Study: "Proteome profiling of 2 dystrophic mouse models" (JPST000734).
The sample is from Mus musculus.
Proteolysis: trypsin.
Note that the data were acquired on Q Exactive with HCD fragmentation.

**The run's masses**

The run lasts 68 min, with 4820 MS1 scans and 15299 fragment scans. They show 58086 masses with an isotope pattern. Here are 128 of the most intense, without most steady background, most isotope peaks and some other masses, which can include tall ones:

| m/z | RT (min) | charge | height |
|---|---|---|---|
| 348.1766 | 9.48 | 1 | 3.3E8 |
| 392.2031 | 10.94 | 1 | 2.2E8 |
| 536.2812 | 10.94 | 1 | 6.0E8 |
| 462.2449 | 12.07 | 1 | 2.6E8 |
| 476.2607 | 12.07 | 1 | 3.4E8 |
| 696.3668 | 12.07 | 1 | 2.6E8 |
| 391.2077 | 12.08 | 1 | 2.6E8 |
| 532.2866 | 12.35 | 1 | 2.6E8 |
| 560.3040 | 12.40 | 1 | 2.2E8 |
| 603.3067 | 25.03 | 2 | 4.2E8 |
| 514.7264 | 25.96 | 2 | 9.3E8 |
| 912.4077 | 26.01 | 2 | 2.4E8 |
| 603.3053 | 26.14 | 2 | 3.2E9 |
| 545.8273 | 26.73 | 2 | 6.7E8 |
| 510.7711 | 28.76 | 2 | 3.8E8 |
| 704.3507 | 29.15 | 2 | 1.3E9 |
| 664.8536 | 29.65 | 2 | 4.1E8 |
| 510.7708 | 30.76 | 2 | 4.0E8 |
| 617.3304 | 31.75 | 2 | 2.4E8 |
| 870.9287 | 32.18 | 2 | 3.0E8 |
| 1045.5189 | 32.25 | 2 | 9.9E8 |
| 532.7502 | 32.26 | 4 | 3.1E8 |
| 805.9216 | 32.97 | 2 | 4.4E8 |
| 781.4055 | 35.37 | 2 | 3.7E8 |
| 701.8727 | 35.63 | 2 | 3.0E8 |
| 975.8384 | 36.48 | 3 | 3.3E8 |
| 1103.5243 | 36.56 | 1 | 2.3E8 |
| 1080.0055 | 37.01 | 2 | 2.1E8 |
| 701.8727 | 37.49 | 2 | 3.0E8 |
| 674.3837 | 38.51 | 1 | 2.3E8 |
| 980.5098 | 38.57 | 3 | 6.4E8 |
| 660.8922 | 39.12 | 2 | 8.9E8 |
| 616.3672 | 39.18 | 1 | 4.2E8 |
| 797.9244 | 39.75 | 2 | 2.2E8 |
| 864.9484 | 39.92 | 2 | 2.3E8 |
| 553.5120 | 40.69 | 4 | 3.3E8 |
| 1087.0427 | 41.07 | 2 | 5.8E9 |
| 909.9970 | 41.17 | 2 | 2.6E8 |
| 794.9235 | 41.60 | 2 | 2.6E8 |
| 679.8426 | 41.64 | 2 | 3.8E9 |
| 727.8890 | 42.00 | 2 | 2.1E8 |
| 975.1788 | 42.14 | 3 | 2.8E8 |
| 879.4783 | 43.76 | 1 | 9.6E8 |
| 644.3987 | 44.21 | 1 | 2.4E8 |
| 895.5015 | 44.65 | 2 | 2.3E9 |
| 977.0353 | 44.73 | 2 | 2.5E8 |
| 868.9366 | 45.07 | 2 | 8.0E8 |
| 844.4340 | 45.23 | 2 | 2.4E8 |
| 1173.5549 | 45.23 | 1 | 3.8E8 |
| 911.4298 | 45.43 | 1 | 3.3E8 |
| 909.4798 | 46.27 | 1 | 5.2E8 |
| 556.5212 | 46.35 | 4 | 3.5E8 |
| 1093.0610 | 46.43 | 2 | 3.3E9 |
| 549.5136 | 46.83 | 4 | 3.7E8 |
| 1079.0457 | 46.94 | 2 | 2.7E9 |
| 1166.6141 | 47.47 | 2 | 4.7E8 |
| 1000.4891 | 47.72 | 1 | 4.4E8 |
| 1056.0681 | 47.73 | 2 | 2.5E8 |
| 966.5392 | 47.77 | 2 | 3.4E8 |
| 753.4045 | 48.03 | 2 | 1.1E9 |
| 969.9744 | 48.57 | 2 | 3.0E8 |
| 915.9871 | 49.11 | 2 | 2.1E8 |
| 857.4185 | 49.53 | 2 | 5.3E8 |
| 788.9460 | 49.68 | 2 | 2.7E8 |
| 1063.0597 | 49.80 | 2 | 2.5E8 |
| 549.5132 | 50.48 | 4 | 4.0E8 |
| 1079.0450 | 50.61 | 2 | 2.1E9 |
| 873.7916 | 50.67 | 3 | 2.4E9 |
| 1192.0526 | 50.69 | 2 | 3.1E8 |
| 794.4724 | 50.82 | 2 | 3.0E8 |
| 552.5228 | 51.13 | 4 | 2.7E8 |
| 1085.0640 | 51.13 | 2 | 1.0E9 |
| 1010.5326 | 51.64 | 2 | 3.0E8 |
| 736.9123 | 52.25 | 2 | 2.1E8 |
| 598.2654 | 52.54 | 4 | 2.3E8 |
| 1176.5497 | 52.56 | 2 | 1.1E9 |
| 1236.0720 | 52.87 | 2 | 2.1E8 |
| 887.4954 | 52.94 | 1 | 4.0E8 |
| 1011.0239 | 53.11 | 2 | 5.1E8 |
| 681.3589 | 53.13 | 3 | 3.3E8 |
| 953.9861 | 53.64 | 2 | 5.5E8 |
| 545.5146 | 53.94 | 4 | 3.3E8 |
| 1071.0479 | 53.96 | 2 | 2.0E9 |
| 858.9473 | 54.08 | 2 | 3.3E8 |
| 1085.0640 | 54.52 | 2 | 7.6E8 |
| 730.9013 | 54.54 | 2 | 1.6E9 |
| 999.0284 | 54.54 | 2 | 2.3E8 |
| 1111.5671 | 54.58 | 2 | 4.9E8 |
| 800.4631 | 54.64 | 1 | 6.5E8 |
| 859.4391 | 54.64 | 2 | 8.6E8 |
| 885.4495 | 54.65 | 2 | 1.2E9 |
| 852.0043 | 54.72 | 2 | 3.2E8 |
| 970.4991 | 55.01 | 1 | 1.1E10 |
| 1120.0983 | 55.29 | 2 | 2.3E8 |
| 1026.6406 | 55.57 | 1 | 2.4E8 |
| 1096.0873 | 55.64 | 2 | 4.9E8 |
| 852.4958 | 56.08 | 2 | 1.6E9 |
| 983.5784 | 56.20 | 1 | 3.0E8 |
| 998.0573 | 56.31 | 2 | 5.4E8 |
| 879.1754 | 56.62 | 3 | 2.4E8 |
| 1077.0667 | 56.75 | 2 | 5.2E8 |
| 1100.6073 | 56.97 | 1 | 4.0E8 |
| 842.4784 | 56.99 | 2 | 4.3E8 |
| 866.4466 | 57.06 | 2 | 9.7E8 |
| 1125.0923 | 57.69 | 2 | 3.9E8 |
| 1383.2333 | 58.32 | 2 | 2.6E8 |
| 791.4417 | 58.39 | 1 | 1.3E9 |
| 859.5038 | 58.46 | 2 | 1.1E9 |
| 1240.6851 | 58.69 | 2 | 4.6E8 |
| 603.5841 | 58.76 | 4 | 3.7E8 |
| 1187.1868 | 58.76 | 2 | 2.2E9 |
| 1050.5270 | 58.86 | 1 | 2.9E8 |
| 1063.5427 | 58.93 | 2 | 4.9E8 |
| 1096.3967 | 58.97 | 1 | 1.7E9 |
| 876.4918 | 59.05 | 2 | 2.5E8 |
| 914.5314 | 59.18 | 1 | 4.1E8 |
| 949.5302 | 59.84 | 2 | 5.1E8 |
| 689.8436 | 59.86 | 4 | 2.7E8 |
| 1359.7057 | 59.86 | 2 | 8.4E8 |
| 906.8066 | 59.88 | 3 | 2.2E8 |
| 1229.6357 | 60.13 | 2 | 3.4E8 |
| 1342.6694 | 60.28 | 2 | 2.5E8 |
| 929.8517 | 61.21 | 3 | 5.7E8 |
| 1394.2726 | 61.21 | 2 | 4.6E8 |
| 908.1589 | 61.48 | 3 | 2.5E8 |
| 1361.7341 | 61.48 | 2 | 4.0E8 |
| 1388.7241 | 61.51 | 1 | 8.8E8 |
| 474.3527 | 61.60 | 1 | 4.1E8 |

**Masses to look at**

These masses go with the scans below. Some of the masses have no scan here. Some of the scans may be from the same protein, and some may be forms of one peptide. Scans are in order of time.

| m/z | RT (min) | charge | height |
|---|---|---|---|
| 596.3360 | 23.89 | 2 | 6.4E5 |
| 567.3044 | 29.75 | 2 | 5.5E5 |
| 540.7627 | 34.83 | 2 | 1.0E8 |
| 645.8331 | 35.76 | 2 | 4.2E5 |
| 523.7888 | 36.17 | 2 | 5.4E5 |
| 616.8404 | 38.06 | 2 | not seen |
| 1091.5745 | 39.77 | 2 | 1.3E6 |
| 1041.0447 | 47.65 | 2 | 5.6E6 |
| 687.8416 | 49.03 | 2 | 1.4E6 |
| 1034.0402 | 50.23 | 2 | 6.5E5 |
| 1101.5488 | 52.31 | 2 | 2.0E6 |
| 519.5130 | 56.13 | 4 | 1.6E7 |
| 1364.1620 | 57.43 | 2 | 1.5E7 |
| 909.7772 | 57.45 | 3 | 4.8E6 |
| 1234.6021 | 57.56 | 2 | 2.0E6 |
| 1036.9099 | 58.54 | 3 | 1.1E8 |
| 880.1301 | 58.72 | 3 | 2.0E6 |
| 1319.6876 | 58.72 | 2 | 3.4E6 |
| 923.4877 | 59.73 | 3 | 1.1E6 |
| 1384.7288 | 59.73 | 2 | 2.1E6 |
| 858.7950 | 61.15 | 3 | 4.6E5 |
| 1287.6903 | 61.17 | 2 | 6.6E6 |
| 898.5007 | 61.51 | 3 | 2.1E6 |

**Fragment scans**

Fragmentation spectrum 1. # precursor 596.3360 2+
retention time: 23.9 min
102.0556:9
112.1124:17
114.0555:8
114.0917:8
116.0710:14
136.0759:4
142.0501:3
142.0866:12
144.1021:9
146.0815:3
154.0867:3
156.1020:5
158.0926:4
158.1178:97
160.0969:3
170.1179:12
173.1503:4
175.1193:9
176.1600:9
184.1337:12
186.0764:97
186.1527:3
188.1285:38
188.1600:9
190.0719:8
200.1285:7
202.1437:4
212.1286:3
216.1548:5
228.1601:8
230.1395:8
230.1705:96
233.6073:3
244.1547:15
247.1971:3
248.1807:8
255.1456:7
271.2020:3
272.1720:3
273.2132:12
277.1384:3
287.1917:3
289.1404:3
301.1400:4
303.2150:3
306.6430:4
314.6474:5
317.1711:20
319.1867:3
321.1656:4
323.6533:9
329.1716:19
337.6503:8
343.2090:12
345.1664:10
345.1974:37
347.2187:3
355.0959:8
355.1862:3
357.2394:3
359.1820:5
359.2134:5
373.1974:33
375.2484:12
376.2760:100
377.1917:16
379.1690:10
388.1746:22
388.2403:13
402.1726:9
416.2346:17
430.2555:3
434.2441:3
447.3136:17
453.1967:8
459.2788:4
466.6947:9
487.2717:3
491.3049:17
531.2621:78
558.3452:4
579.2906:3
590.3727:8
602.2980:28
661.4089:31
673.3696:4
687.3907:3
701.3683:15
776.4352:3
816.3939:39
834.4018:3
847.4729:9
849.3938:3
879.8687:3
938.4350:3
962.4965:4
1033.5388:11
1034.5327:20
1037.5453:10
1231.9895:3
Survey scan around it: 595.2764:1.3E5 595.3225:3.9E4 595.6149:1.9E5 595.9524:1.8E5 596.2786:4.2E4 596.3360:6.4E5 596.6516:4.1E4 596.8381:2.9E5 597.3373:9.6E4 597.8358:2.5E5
Best hit: (+229.16)-DADAVDK(+229.16), almost certain
Peaks accounted for: [(230.1705, "tag ion"), (345.1974, "b1"), (376.2760, "y1"), (388.2403, "a2"), (416.2346, "b2"), (491.3049, "y2"), (531.2621, "b3"), (590.3727, "y3"), (602.2980, "b4"), (661.4089, "y4"), (673.3696, "a5"), (701.3683, "b5"), (776.4352, "y5"), (816.3939, "b6"), (847.4729, "y6")]

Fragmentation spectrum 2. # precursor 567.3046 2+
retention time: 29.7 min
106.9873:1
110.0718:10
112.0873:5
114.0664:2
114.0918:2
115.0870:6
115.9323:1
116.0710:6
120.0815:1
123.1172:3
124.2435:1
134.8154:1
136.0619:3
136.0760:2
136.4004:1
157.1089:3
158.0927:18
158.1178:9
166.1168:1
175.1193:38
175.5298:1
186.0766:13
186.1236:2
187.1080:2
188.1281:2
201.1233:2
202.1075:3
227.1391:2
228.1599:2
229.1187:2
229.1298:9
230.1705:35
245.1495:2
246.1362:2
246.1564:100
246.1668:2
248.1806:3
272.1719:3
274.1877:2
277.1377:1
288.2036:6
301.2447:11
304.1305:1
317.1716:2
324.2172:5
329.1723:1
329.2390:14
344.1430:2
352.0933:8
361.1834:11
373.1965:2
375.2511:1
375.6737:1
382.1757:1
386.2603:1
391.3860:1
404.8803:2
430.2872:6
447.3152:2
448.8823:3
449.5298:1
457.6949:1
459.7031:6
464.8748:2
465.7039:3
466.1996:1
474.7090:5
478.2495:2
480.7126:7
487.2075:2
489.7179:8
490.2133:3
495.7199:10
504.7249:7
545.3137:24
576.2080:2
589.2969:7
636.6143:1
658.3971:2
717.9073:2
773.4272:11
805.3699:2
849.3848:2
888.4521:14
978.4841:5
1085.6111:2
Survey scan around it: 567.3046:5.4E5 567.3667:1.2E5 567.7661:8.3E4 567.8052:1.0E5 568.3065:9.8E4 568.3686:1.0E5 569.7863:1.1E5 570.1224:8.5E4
Best hit: (+229.16)-VTDLDDAR, almost certain
Peaks accounted for: [(112.0873, "imm. R-NH3"), (157.1089, "y1-H2O"), (158.0927, "y1-NH3"), (175.1193, "y1"), (201.1233, "int(DL-CO)"), (229.1187, "int(DL)"), (229.1298, "y2-NH3"), (230.1705, "tag ion"), (246.1564, "y2"), (301.2447, "a1"), (329.2390, "b1"), (344.1430, "int(DLD)"), (361.1834, "y3"), (430.2872, "b2"), (545.3137, "b3"), (589.2969, "y5"), (658.3971, "b4"), (773.4272, "b5"), (805.3699, "y7"), (888.4521, "b6")]

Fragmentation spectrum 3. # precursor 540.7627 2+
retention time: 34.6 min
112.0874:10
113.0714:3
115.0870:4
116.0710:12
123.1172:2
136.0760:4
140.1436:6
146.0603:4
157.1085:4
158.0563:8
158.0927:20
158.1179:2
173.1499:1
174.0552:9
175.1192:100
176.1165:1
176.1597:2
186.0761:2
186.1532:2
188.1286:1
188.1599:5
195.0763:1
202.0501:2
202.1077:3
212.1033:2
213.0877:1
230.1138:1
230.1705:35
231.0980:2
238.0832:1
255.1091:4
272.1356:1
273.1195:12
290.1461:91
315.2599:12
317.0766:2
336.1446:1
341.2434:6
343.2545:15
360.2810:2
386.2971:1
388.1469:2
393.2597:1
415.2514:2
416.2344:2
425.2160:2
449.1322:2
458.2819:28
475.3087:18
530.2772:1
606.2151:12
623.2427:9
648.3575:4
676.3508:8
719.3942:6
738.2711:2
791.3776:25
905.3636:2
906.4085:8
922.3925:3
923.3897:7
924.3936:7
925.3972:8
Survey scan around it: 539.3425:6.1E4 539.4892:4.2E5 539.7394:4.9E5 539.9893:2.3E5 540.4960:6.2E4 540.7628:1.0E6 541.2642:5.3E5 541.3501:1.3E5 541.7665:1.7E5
Best hit: no peptide assigned

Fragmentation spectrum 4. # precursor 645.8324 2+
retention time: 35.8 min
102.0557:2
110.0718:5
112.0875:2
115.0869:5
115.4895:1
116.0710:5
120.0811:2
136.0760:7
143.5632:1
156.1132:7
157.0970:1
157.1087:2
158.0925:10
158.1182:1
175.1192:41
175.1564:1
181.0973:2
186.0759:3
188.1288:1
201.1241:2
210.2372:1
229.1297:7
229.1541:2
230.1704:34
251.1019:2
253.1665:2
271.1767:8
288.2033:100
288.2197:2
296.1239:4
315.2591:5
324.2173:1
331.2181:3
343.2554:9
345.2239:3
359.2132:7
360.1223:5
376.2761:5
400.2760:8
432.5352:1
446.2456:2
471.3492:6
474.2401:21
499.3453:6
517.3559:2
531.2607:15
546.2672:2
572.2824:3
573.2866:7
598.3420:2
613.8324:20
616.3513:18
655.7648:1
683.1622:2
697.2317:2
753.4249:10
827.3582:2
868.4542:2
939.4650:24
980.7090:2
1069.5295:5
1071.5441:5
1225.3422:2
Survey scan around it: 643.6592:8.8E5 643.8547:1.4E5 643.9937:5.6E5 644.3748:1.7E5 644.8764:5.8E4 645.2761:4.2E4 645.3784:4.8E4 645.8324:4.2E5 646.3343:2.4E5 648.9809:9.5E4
Best hit: (+229.16)-EDGLPM(+15.99)DLR, highly likely
Peaks accounted for: [(102.0557, "imm. E"), (112.0875, "imm. R-NH3"), (157.1087, "y1-H2O"), (158.0925, "y1-NH3"), (175.1192, "y1"), (230.1704, "tag ion"), (271.1767, "y2-NH3"), (288.2033, "y2"), (331.2181, "a1"), (359.2132, "b1"), (360.1223, "int(PM(+15.99)D)"), (446.2456, "a2"), (474.2401, "b2"), (531.2607, "b3"), (613.8324, "precursor-CH4SO²⁺"), (753.4249, "y7-CH4SO"), (868.4542, "y8-CH4SO"), (939.4650, "b7-CH4SO")]

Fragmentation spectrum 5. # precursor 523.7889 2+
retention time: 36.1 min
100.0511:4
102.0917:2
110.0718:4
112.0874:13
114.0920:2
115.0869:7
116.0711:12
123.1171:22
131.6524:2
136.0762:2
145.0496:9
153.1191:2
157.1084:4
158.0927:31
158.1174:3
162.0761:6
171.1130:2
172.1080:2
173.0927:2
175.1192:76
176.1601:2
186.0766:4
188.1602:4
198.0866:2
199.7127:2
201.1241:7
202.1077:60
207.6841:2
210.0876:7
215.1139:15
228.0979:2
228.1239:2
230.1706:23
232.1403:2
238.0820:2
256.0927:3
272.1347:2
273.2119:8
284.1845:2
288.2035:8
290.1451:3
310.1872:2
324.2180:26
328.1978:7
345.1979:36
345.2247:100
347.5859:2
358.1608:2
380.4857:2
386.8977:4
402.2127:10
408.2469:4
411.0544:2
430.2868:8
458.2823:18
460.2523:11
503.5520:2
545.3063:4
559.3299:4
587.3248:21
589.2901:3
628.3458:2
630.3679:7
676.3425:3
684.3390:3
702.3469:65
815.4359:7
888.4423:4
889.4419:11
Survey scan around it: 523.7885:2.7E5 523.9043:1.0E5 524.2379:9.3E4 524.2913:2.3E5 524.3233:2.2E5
Best hit: (+229.16)-DLEDLGR, almost certain
Peaks accounted for: [(112.0874, "imm. R-NH3"), (157.1084, "y1-H2O"), (158.0927, "y1-NH3"), (171.1130, "int(LG)"), (175.1192, "y1"), (215.1139, "y2-NH3"), (230.1706, "tag ion"), (232.1403, "y2"), (328.1978, "y3-NH3"), (345.1979, "b1"), (345.2247, "y3"), (358.1608, "int(LED)"), (430.2868, "a2"), (458.2823, "b2"), (460.2523, "y4"), (559.3299, "a3"), (587.3248, "b3"), (589.2901, "y5"), (684.3390, "b4-H2O"), (702.3469, "b4"), (815.4359, "b5")]

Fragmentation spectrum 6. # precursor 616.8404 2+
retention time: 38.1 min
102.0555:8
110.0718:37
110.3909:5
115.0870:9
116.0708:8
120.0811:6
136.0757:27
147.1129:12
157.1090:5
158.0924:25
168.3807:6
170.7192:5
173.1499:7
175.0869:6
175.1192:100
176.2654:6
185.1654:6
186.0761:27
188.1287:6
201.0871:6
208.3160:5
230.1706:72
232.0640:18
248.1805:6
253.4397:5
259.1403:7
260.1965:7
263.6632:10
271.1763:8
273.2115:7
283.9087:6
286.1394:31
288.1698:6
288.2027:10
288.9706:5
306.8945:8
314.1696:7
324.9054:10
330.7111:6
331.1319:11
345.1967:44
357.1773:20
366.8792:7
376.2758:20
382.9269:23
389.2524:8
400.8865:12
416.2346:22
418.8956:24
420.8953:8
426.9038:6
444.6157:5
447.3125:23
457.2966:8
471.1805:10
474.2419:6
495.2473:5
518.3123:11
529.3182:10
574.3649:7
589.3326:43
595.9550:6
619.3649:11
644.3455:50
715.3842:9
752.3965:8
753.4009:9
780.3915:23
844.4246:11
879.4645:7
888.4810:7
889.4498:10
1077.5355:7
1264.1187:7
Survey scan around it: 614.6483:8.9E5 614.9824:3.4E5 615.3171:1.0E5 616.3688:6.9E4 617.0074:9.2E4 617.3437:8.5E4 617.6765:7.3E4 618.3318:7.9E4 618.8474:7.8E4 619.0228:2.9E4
Best hit: (+229.16)-DALDAELTR, almost certain
Peaks accounted for: [(102.0555, "imm. E"), (157.1090, "y1-H2O"), (158.0924, "y1-NH3"), (175.1192, "y1"), (230.1706, "tag ion"), (259.1403, "y2-NH3"), (314.1696, "int(AEL)"), (345.1967, "b1"), (389.2524, "y3"), (416.2346, "b2"), (529.3182, "b3"), (589.3326, "y5"), (644.3455, "b4"), (715.3842, "b5"), (844.4246, "b6"), (888.4810, "y8")]

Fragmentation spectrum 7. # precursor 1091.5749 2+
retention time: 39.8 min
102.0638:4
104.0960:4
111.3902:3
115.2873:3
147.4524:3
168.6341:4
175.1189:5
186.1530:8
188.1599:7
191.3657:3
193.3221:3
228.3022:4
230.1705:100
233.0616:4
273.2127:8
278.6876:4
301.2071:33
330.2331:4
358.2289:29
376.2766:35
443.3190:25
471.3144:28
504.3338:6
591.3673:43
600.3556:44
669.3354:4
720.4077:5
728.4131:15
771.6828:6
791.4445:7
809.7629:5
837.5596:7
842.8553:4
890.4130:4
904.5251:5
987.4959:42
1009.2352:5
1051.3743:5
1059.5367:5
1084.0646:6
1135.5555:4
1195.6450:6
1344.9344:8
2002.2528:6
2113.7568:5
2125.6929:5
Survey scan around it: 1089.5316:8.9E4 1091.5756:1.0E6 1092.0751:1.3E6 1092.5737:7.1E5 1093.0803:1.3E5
Best hit: (+229.16)-AGLEQGSDAGYLAESQK(+229.16), almost certain
Peaks accounted for: [(230.1705, "tag ion"), (273.2127, "a1"), (301.2071, "b1"), (330.2331, "a2"), (358.2289, "b2"), (376.2766, "y1"), (443.3190, "a3"), (471.3144, "b3"), (504.3338, "y2"), (591.3673, "y3"), (600.3556, "b4"), (720.4077, "y4"), (728.4131, "b5"), (791.4445, "y5"), (904.5251, "y6"), (987.4959, "b8"), (1195.6450, "y9")]

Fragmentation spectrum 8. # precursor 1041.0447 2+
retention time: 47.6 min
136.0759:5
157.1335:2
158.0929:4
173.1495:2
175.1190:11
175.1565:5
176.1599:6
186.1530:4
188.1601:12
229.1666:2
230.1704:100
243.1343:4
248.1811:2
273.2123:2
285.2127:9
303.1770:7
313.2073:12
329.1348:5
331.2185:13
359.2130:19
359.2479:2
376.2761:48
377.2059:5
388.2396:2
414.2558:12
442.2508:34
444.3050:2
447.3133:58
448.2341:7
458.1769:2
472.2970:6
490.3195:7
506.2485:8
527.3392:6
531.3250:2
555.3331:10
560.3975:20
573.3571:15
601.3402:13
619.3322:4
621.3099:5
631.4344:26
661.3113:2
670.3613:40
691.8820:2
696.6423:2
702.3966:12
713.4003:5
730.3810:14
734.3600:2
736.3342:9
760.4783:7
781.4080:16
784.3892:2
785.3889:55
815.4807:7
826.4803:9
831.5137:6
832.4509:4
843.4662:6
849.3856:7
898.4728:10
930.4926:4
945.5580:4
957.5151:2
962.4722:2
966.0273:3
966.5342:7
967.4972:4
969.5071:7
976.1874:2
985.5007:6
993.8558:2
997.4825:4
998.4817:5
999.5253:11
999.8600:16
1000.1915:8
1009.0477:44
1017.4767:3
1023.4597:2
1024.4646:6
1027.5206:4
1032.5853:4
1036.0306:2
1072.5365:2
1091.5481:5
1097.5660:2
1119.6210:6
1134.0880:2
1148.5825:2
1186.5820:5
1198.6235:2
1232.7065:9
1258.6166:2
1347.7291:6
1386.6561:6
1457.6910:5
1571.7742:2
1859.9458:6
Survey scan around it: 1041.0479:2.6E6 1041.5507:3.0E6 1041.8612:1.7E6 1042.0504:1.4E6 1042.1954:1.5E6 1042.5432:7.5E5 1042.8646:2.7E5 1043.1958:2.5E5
Best hit: (+229.16)-M(+15.99)EIDDLSSNAEAIAK(+229.16), almost certain
Peaks accounted for: [(230.1704, "tag ion"), (359.2479, "y1-NH3"), (376.2761, "y1"), (377.2059, "b1"), (442.2508, "b2-CH4SO"), (447.3133, "y2"), (506.2485, "b2"), (555.3331, "b3-CH4SO"), (560.3975, "y3"), (619.3322, "b3"), (631.4344, "y4"), (670.3613, "b4-CH4SO"), (734.3600, "b4"), (760.4783, "y5"), (785.3889, "b5-CH4SO"), (831.5137, "y6"), (849.3856, "b5"), (898.4728, "b6-CH4SO"), (945.5580, "y7"), (962.4722, "b6"), (985.5007, "b7-CH4SO"), (1009.0477, "precursor-CH4SO²⁺"), (1032.5853, "y8"), (1072.5365, "b8-CH4SO"), (1119.6210, "y9"), (1186.5820, "b9-CH4SO"), (1232.7065, "y10"), (1347.7291, "y11"), (1386.6561, "b11-CH4SO"), (1457.6910, "b12-CH4SO")]

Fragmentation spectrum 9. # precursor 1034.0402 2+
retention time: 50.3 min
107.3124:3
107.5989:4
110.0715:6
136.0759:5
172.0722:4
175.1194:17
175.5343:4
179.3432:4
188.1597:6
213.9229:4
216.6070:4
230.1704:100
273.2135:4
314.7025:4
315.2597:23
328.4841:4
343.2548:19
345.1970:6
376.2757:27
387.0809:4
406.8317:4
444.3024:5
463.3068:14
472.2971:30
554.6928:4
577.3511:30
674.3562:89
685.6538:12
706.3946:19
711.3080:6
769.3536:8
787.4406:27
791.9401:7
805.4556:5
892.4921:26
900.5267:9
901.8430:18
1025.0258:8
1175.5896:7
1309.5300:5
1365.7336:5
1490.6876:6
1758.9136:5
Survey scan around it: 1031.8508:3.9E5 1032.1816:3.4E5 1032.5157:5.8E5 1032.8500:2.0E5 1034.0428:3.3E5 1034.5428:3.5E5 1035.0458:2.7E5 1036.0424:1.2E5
Best hit: (+229.16)-LESDILC(+57.02)DSVEGGSK(+229.16), almost certain
Peaks accounted for: [(230.1704, "tag ion"), (315.2597, "a1"), (343.2548, "b1"), (376.2757, "y1"), (444.3024, "a2"), (463.3068, "y2"), (472.2971, "b2"), (577.3511, "y4"), (674.3562, "b4"), (706.3946, "y5"), (787.4406, "b5"), (805.4556, "y6"), (892.4921, "y7"), (900.5267, "b6"), (1025.0258, "precursor-H2O²⁺"), (1175.5896, "b8")]

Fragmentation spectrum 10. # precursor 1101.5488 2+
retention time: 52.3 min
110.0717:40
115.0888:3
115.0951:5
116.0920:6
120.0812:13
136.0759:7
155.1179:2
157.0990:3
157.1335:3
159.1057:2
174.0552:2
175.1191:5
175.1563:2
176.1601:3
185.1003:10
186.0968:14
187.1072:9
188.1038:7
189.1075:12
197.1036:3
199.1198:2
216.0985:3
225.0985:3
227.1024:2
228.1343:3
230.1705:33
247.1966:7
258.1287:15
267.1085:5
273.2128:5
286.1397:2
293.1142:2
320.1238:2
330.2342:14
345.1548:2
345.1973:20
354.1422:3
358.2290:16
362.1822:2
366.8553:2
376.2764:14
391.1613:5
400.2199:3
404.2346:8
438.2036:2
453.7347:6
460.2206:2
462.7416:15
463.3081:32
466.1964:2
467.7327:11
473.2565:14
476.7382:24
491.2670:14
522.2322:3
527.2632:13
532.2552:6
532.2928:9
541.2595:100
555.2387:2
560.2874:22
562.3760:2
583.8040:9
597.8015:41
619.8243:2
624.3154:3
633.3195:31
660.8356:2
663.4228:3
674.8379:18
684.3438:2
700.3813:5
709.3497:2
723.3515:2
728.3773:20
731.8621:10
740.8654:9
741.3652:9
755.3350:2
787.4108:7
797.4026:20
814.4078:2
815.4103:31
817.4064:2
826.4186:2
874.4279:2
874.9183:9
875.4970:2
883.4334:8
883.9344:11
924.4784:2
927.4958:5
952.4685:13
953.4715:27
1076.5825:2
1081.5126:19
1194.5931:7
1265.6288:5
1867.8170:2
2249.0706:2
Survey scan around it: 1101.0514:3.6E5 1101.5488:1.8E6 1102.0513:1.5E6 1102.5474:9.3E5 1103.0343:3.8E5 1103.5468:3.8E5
Best hit: (+229.16)-DQSPASHEIATNLGDFAIS, almost certain
Peaks accounted for: [(110.0717, "imm. H"), (120.0812, "imm. F"), (230.1705, "tag ion"), (286.1397, "int(LGD)"), (320.1238, "int(GDF)"), (345.1973, "b1"), (354.1422, "int(SHE)"), (391.1613, "int(GDFA)"), (400.2199, "int(IATN)"), (473.2565, "b2"), (522.2322, "int(PASHE)"), (532.2928, "a3"), (560.2874, "b3"), (597.8015, "b9²⁺"), (624.3154, "b10-H2O²⁺"), (633.3195, "b10²⁺"), (674.8379, "b11-H2O²⁺"), (700.3813, "a5"), (728.3773, "b5"), (731.8621, "b12-H2O²⁺"), (740.8654, "b12²⁺"), (741.3652, "b12²⁺ M+1"), (787.4108, "a6"), (797.4026, "b13²⁺"), (815.4103, "b6"), (817.4064, "b14-NH3²⁺"), (874.4279, "b15-H2O²⁺"), (874.9183, "b15-NH3²⁺"), (883.4334, "b15²⁺"), (883.9344, "b15²⁺ M+1"), (924.4784, "a7"), (952.4685, "b7"), (1081.5126, "b8"), (1194.5931, "b9"), (1265.6288, "b10")]

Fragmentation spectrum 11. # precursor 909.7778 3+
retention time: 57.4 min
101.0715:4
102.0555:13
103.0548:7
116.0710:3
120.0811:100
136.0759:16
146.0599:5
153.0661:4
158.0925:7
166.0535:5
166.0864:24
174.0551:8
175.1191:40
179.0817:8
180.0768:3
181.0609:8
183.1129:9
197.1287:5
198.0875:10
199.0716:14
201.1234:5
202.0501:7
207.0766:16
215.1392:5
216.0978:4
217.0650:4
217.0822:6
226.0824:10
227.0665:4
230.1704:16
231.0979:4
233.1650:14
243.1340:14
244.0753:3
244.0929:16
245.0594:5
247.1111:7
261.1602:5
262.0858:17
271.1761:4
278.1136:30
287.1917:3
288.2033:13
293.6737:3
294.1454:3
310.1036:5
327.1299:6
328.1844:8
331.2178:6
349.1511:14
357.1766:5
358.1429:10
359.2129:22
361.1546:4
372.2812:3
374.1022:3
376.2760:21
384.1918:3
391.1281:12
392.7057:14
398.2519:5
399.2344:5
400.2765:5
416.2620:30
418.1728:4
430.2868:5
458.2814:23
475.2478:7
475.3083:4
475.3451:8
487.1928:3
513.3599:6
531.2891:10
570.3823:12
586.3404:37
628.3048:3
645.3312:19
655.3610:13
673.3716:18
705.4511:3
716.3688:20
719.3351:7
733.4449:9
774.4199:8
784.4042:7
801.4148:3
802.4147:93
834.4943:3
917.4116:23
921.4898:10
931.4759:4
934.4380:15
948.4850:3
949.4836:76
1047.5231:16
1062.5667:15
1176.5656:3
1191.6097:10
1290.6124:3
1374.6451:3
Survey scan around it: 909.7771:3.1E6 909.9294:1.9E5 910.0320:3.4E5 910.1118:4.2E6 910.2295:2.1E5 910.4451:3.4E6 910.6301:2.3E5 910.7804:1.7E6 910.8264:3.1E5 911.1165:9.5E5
Best hit: (+229.16)-EVQSEFIEVM(+15.99)NEIW(+31.99)ANDQIR, highly likely
Peaks accounted for: [(101.0715, "imm. Q"), (102.0555, "imm. E"), (120.0811, "imm. F"), (158.0925, "y1-NH3"), (175.1191, "y1"), (198.0875, "int(QS-H2O)"), (199.0716, "int(SE-H2O)"), (215.1392, "int(IE-CO)"), (216.0978, "int(QS)"), (217.0822, "int(SE)"), (226.0824, "int(NE-H2O)"), (230.1704, "tag ion"), (233.1650, "int(FI-CO)"), (243.1340, "int(IE)"), (244.0929, "int(NE)"), (247.1111, "int(VM(+15.99))"), (261.1602, "int(FI)"), (262.0858, "int(M(+15.99)N)"), (271.1761, "y2-NH3"), (288.2033, "y2"), (331.2178, "a1"), (357.1766, "int(NEI)"), (359.2129, "b1"), (361.1546, "int(VM(+15.99)N)"), (391.1281, "int(M(+15.99)NE)"), (398.2519, "y3-H2O"), (399.2344, "y3-NH3"), (416.2620, "y3"), (430.2868, "a2"), (458.2814, "b2"), (531.2891, "y4"), (586.3404, "b3"), (628.3048, "y5-NH3"), (645.3312, "y5"), (655.3610, "b4-H2O"), (673.3716, "b4"), (716.3688, "y6"), (774.4199, "a5"), (784.4042, "b5-H2O"), (802.4147, "b5"), (917.4116, "y7-NH3"), (921.4898, "a6"), (931.4759, "b6-H2O"), (934.4380, "y7"), (949.4836, "b6"), (1047.5231, "y8"), (1062.5667, "b7"), (1176.5656, "y9"), (1191.6097, "b8"), (1290.6124, "y10")]

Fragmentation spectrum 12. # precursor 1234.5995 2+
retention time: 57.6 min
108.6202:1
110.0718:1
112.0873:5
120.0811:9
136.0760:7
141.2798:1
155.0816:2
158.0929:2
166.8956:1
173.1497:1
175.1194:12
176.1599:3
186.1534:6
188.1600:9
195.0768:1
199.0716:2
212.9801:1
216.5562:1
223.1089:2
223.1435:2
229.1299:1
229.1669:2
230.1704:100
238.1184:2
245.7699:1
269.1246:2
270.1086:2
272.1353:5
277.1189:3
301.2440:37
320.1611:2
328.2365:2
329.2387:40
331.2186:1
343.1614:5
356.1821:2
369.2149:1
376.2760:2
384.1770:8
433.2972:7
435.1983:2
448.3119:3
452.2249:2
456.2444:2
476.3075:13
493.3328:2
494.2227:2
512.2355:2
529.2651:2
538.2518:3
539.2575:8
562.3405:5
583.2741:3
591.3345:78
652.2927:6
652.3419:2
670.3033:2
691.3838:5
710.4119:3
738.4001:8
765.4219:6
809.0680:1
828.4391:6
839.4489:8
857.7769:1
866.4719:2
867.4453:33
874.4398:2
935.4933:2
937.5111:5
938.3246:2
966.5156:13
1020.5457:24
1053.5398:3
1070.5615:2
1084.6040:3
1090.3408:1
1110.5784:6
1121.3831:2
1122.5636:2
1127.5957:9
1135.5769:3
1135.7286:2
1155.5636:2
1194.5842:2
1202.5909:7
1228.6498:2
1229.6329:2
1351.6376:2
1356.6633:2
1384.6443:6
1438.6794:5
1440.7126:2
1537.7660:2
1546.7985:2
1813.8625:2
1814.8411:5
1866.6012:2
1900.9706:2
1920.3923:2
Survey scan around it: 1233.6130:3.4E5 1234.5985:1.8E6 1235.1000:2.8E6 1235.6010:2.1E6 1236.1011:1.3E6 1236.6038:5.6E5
Best hit: (+229.16)-VFDFEVSSEDM(+15.99)ATLLSYNR, almost certain
Peaks accounted for: [(112.0873, "imm. R-NH3"), (120.0811, "imm. F"), (136.0760, "imm. Y"), (158.0929, "y1-NH3"), (175.1194, "y1"), (230.1704, "tag ion"), (272.1353, "y2-NH3"), (277.1189, "int(FE)"), (301.2440, "a1"), (329.2387, "b1"), (435.1983, "y3-NH3"), (448.3119, "a2"), (452.2249, "y3"), (476.3075, "b2"), (539.2575, "y4"), (591.3345, "b3"), (652.3419, "y5"), (710.4119, "a4"), (738.4001, "b4"), (765.4219, "y6"), (839.4489, "a5"), (866.4719, "y7"), (867.4453, "b5"), (937.5111, "y8"), (966.5156, "b6"), (1020.5457, "y9-CH4SO"), (1053.5398, "b7"), (1122.5636, "b8-H2O"), (1135.5769, "y10-CH4SO"), (1202.5909, "precursor-CH4SO²⁺"), (1384.6443, "b10"), (1438.6794, "y13-CH4SO"), (1813.8625, "y16-CH4SO")]

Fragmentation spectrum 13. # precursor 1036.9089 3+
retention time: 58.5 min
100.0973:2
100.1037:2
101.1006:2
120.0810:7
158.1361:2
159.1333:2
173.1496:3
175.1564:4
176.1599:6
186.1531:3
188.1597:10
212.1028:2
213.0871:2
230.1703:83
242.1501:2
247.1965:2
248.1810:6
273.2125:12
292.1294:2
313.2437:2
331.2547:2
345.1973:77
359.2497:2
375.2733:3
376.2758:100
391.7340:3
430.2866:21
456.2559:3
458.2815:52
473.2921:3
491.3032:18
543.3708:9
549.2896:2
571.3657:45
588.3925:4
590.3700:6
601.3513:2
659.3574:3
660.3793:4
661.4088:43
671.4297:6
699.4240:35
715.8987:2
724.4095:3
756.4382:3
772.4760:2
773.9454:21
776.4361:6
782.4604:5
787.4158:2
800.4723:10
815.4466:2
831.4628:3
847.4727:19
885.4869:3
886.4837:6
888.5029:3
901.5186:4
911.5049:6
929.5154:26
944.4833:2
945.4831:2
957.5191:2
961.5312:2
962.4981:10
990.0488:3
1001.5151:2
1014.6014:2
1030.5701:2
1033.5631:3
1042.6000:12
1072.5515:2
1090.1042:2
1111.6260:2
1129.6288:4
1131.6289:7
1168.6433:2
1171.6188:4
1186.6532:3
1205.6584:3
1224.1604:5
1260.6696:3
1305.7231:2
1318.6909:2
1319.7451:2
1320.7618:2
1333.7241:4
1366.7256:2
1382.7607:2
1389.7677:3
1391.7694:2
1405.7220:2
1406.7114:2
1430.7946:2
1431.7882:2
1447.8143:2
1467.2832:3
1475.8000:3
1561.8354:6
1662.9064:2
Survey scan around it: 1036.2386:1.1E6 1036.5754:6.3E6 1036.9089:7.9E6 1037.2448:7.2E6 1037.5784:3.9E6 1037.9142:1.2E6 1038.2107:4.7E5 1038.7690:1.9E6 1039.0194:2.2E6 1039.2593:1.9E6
Best hit: (+229.16)-DLLQTELSGFLDVQK(+229.16)DADAVDK(+229.16) isolated at M+1, almost certain
Peaks accounted for: [(120.0810, "imm. F"), (230.1703, "tag ion"), (242.1501, "int(LQ)"), (292.1294, "int(SGF)"), (345.1973, "b1"), (359.2497, "y1-NH3"), (376.2758, "y1"), (430.2866, "a2"), (458.2815, "b2"), (473.2921, "y2-H2O"), (491.3032, "y2"), (543.3708, "a3"), (571.3657, "b3"), (590.3700, "y3"), (601.3513, "int(QK(+229.16)D)"), (659.3574, "int(K(+229.16)DAD)"), (660.3793, "y8²⁺"), (661.4088, "y4"), (671.4297, "a4"), (699.4240, "b4"), (715.8987, "y9-NH3²⁺"), (724.4095, "y9²⁺"), (772.4760, "a5"), (773.9454, "y10²⁺"), (776.4361, "y5"), (782.4604, "b5-H2O"), (800.4723, "b5"), (831.4628, "y11²⁺"), (847.4727, "y6"), (901.5186, "a6"), (911.5049, "b6-H2O"), (929.5154, "b6"), (944.4833, "y7-H2O"), (945.4831, "y7-H2O M+1"), (961.5312, "y13²⁺"), (962.4981, "y7"), (990.0488, "y14²⁺"), (1014.6014, "a7"), (1030.5701, "precursor-H2O³⁺"), (1033.5631, "y15²⁺"), (1042.6000, "b7"), (1090.1042, "y16²⁺"), (1111.6260, "b8-H2O"), (1129.6288, "b8"), (1168.6433, "b9-H2O"), (1186.6532, "b9"), (1224.1604, "b18²⁺"), (1260.6696, "y19-NH3²⁺"), (1305.7231, "a10"), (1333.7241, "b10"), (1366.7256, "b21²⁺"), (1430.7946, "y9-NH3"), (1431.7882, "y9-NH3 M+1"), (1447.8143, "y9"), (1561.8354, "b12")]

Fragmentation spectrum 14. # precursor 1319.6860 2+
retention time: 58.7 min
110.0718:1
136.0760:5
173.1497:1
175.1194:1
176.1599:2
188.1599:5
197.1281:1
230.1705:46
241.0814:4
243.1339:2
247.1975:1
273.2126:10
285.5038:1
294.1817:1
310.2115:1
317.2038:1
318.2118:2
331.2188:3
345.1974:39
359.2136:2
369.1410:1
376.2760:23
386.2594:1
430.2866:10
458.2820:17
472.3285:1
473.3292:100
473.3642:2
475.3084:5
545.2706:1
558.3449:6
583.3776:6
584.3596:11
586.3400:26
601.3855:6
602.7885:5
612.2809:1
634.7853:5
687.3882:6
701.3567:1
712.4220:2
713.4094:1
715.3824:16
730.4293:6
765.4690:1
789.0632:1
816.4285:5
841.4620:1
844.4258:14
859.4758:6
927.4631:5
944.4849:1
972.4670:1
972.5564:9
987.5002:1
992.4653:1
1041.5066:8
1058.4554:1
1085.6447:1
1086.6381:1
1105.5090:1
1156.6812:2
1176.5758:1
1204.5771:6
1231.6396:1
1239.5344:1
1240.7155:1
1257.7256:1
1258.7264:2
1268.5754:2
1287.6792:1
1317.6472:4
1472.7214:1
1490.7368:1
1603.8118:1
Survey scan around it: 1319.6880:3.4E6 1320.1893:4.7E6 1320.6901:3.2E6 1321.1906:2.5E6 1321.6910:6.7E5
Best hit: (+229.16)-DLQEEM(+15.99)NYITAIIEEQPK(+229.16), almost certain
Peaks accounted for: [(136.0760, "imm. Y"), (230.1705, "tag ion"), (243.1339, "int(IE)"), (317.2038, "a1"), (345.1974, "b1"), (376.2760, "y1"), (430.2866, "a2"), (458.2820, "b2"), (473.3292, "y2"), (558.3449, "a3"), (583.3776, "y3-H2O"), (584.3596, "y3-NH3"), (586.3400, "b3"), (601.3855, "y3"), (687.3882, "a4"), (712.4220, "y4-H2O"), (713.4094, "y4-NH3"), (715.3824, "b4"), (730.4293, "y4"), (816.4285, "a5"), (841.4620, "y5-H2O"), (844.4258, "b5"), (859.4758, "y5"), (927.4631, "b6-CH4SO"), (972.5564, "y6"), (1041.5066, "b7-CH4SO"), (1085.6447, "y7"), (1105.5090, "b7"), (1156.6812, "y8"), (1204.5771, "b8-CH4SO"), (1257.7256, "y9"), (1258.7264, "y9 M+1"), (1268.5754, "b8"), (1317.6472, "b9-CH4SO")]

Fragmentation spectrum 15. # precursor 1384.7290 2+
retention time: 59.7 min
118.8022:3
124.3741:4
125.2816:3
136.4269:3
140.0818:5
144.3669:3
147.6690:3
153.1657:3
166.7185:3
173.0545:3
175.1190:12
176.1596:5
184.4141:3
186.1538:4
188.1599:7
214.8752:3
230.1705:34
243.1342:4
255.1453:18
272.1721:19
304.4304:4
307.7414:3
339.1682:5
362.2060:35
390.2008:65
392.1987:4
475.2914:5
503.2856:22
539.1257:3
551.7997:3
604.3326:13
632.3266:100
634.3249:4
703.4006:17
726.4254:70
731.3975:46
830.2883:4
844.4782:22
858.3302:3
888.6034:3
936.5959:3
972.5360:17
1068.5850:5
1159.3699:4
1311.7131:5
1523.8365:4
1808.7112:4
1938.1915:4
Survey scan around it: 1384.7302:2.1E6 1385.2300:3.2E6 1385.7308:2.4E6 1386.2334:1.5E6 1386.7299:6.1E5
Best hit: (+229.16)-C(+57.02)LEVLQASDNVLENLDGVANLPR, almost certain
Peaks accounted for: [(173.0545, "int(DG)"), (175.1190, "y1"), (230.1705, "tag ion"), (243.1342, "int(LE)"), (255.1453, "y2-NH3"), (272.1721, "y2"), (362.2060, "a1"), (390.2008, "b1"), (475.2914, "a2"), (503.2856, "b2"), (604.3326, "a3"), (632.3266, "b3"), (703.4006, "a4"), (726.4254, "y7"), (731.3975, "b4"), (844.4782, "b5"), (972.5360, "b6"), (1068.5850, "y10")]

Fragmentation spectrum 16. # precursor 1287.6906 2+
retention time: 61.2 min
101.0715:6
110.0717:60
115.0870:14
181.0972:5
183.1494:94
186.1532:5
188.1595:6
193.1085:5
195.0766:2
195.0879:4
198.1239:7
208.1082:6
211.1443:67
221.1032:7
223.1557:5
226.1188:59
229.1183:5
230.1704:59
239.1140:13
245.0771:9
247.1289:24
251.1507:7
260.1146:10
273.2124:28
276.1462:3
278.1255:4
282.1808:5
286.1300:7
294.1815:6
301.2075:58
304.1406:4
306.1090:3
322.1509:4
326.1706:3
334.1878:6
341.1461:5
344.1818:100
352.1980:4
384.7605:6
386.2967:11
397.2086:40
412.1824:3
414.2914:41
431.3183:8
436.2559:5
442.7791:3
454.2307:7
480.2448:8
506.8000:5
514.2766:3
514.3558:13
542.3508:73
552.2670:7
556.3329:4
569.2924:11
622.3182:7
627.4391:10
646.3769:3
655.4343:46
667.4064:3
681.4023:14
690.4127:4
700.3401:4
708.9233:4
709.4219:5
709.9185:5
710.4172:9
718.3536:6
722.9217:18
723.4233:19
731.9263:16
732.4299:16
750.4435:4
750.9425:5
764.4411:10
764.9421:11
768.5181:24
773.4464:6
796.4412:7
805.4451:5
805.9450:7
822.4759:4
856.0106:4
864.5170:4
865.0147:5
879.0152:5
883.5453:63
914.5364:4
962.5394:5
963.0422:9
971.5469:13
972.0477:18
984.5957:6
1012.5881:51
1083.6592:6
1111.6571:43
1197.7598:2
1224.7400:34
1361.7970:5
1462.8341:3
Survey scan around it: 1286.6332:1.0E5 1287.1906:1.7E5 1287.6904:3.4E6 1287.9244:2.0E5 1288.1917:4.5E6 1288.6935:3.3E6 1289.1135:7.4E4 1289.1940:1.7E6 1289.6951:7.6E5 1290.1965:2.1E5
Best hit: (+229.16)-ALQLLDEVLHTM(+15.99)PIADPQPLD, almost certain
Peaks accounted for: [(101.0715, "imm. Q"), (110.0717, "imm. H"), (183.1494, "int(PI-CO)"), (198.1239, "int(PQ-CO)"), (211.1443, "int(PI)"), (221.1032, "int(HT-H2O)"), (223.1557, "int(LH-CO)"), (226.1188, "int(PQ)"), (229.1183, "y2-H2O"), (230.1704, "tag ion"), (239.1140, "int(HT)"), (245.0771, "int(DE)"), (247.1289, "y2"), (251.1507, "int(LH)"), (273.2124, "a1"), (282.1808, "int(PIA)"), (301.2075, "b1"), (326.1706, "y3-H2O"), (334.1878, "int(LHT-H2O)"), (341.1461, "int(DPQ)"), (344.1818, "y3"), (352.1980, "int(LHT)"), (386.2967, "a2"), (397.2086, "int(PIAD)"), (412.1824, "int(ADPQ)"), (414.2914, "b2"), (436.2559, "int(PQPL)"), (454.2307, "y4-H2O"), (514.3558, "a3"), (542.3508, "b3"), (552.2670, "y5-NH3"), (569.2924, "y5"), (622.3182, "int(PIADPQ)"), (627.4391, "a4"), (655.4343, "b4"), (681.4023, "b10²⁺"), (722.9217, "b11-H2O²⁺"), (723.4233, "b11-H2O²⁺ M+1"), (731.9263, "b11²⁺"), (732.4299, "b11²⁺ M+1"), (768.5181, "b5"), (796.4412, "b12-H2O²⁺"), (805.4451, "b12²⁺"), (805.9450, "b12²⁺ M+1"), (883.5453, "b6"), (984.5957, "a7"), (1012.5881, "b7"), (1083.6592, "a8"), (1111.6571, "b8"), (1224.7400, "b9"), (1361.7970, "b10"), (1462.8341, "b11")]

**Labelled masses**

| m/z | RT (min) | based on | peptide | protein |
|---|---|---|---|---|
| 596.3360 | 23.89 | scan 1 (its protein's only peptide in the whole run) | (+229.16)-DADAVDK(+229.16) | S100a1 (rests on one peptide) |
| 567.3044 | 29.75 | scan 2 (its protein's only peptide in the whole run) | (+229.16)-VTDLDDAR | Pkdcc (rests on one peptide) |
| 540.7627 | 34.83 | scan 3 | unknown | - |
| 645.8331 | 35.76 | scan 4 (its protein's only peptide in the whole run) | (+229.16)-EDGLPM(+15.99)DLR | Ccdc141 (rests on one peptide) |
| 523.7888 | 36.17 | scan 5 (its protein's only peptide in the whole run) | (+229.16)-DLEDLGR | Rnasel (rests on one peptide) |
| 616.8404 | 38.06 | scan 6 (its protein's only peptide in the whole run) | (+229.16)-DALDAELTR | Cntrob (rests on one peptide) |
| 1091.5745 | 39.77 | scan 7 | (+229.16)-AGLEQGSDAGYLAESQK(+229.16) | Hadha |
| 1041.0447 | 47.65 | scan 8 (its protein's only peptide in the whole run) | (+229.16)-M(+15.99)EIDDLSSNAEAIAK(+229.16) | Myh8 (rests on one peptide) |
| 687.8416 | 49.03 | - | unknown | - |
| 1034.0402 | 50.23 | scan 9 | (+229.16)-LESDILC(+57.02)DSVEGGSK(+229.16) | Map4 |
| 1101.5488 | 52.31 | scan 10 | (+229.16)-DQSPASHEIATNLGDFAIS | Serpina1a (or a close relative) |
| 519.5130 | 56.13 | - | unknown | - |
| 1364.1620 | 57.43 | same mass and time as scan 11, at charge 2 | (+229.16)-EVQSEFIEVM(+15.99)NEIW(+31.99)ANDQIR | Hadha |
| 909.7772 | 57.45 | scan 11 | (+229.16)-EVQSEFIEVM(+15.99)NEIW(+31.99)ANDQIR | Hadha |
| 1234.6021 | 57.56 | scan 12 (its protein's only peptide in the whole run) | (+229.16)-VFDFEVSSEDM(+15.99)ATLLSYNR | Akr1b1 (rests on one peptide) |
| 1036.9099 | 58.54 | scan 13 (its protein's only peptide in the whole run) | (+229.16)-DLLQTELSGFLDVQK(+229.16)DADAVDK(+229.16) isolated at M+1 | S100a1 (rests on one peptide) |
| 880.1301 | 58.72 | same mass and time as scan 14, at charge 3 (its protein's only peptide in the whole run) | (+229.16)-DLQEEM(+15.99)NYITAIIEEQPK(+229.16) | Fnta (rests on one peptide) |
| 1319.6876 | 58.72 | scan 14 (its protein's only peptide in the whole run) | (+229.16)-DLQEEM(+15.99)NYITAIIEEQPK(+229.16) | Fnta (rests on one peptide) |
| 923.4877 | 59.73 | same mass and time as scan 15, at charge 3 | (+229.16)-C(+57.02)LEVLQASDNVLENLDGVANLPR | Rabggta |
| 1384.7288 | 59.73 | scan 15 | (+229.16)-C(+57.02)LEVLQASDNVLENLDGVANLPR | Rabggta |
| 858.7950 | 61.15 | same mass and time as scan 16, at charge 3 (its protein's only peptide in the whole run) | (+229.16)-ALQLLDEVLHTM(+15.99)PIADPQPLD | Smad4 (rests on one peptide) |
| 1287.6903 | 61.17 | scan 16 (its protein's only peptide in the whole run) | (+229.16)-ALQLLDEVLHTM(+15.99)PIADPQPLD | Smad4 (rests on one peptide) |
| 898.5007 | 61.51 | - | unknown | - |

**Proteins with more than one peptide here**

- Scans 1 and 13: 2 peptides of Protein S100-A1 (S100a1, P56565). These scans cover residues 36-57 of its 94 residues.
- Scans 7 and 11: 2 peptides of Trifunctional enzyme subunit alpha, mitochondrial (Hadha, Q8BMS1). These scans cover residues 67-86 and 310-326 of its 763 residues.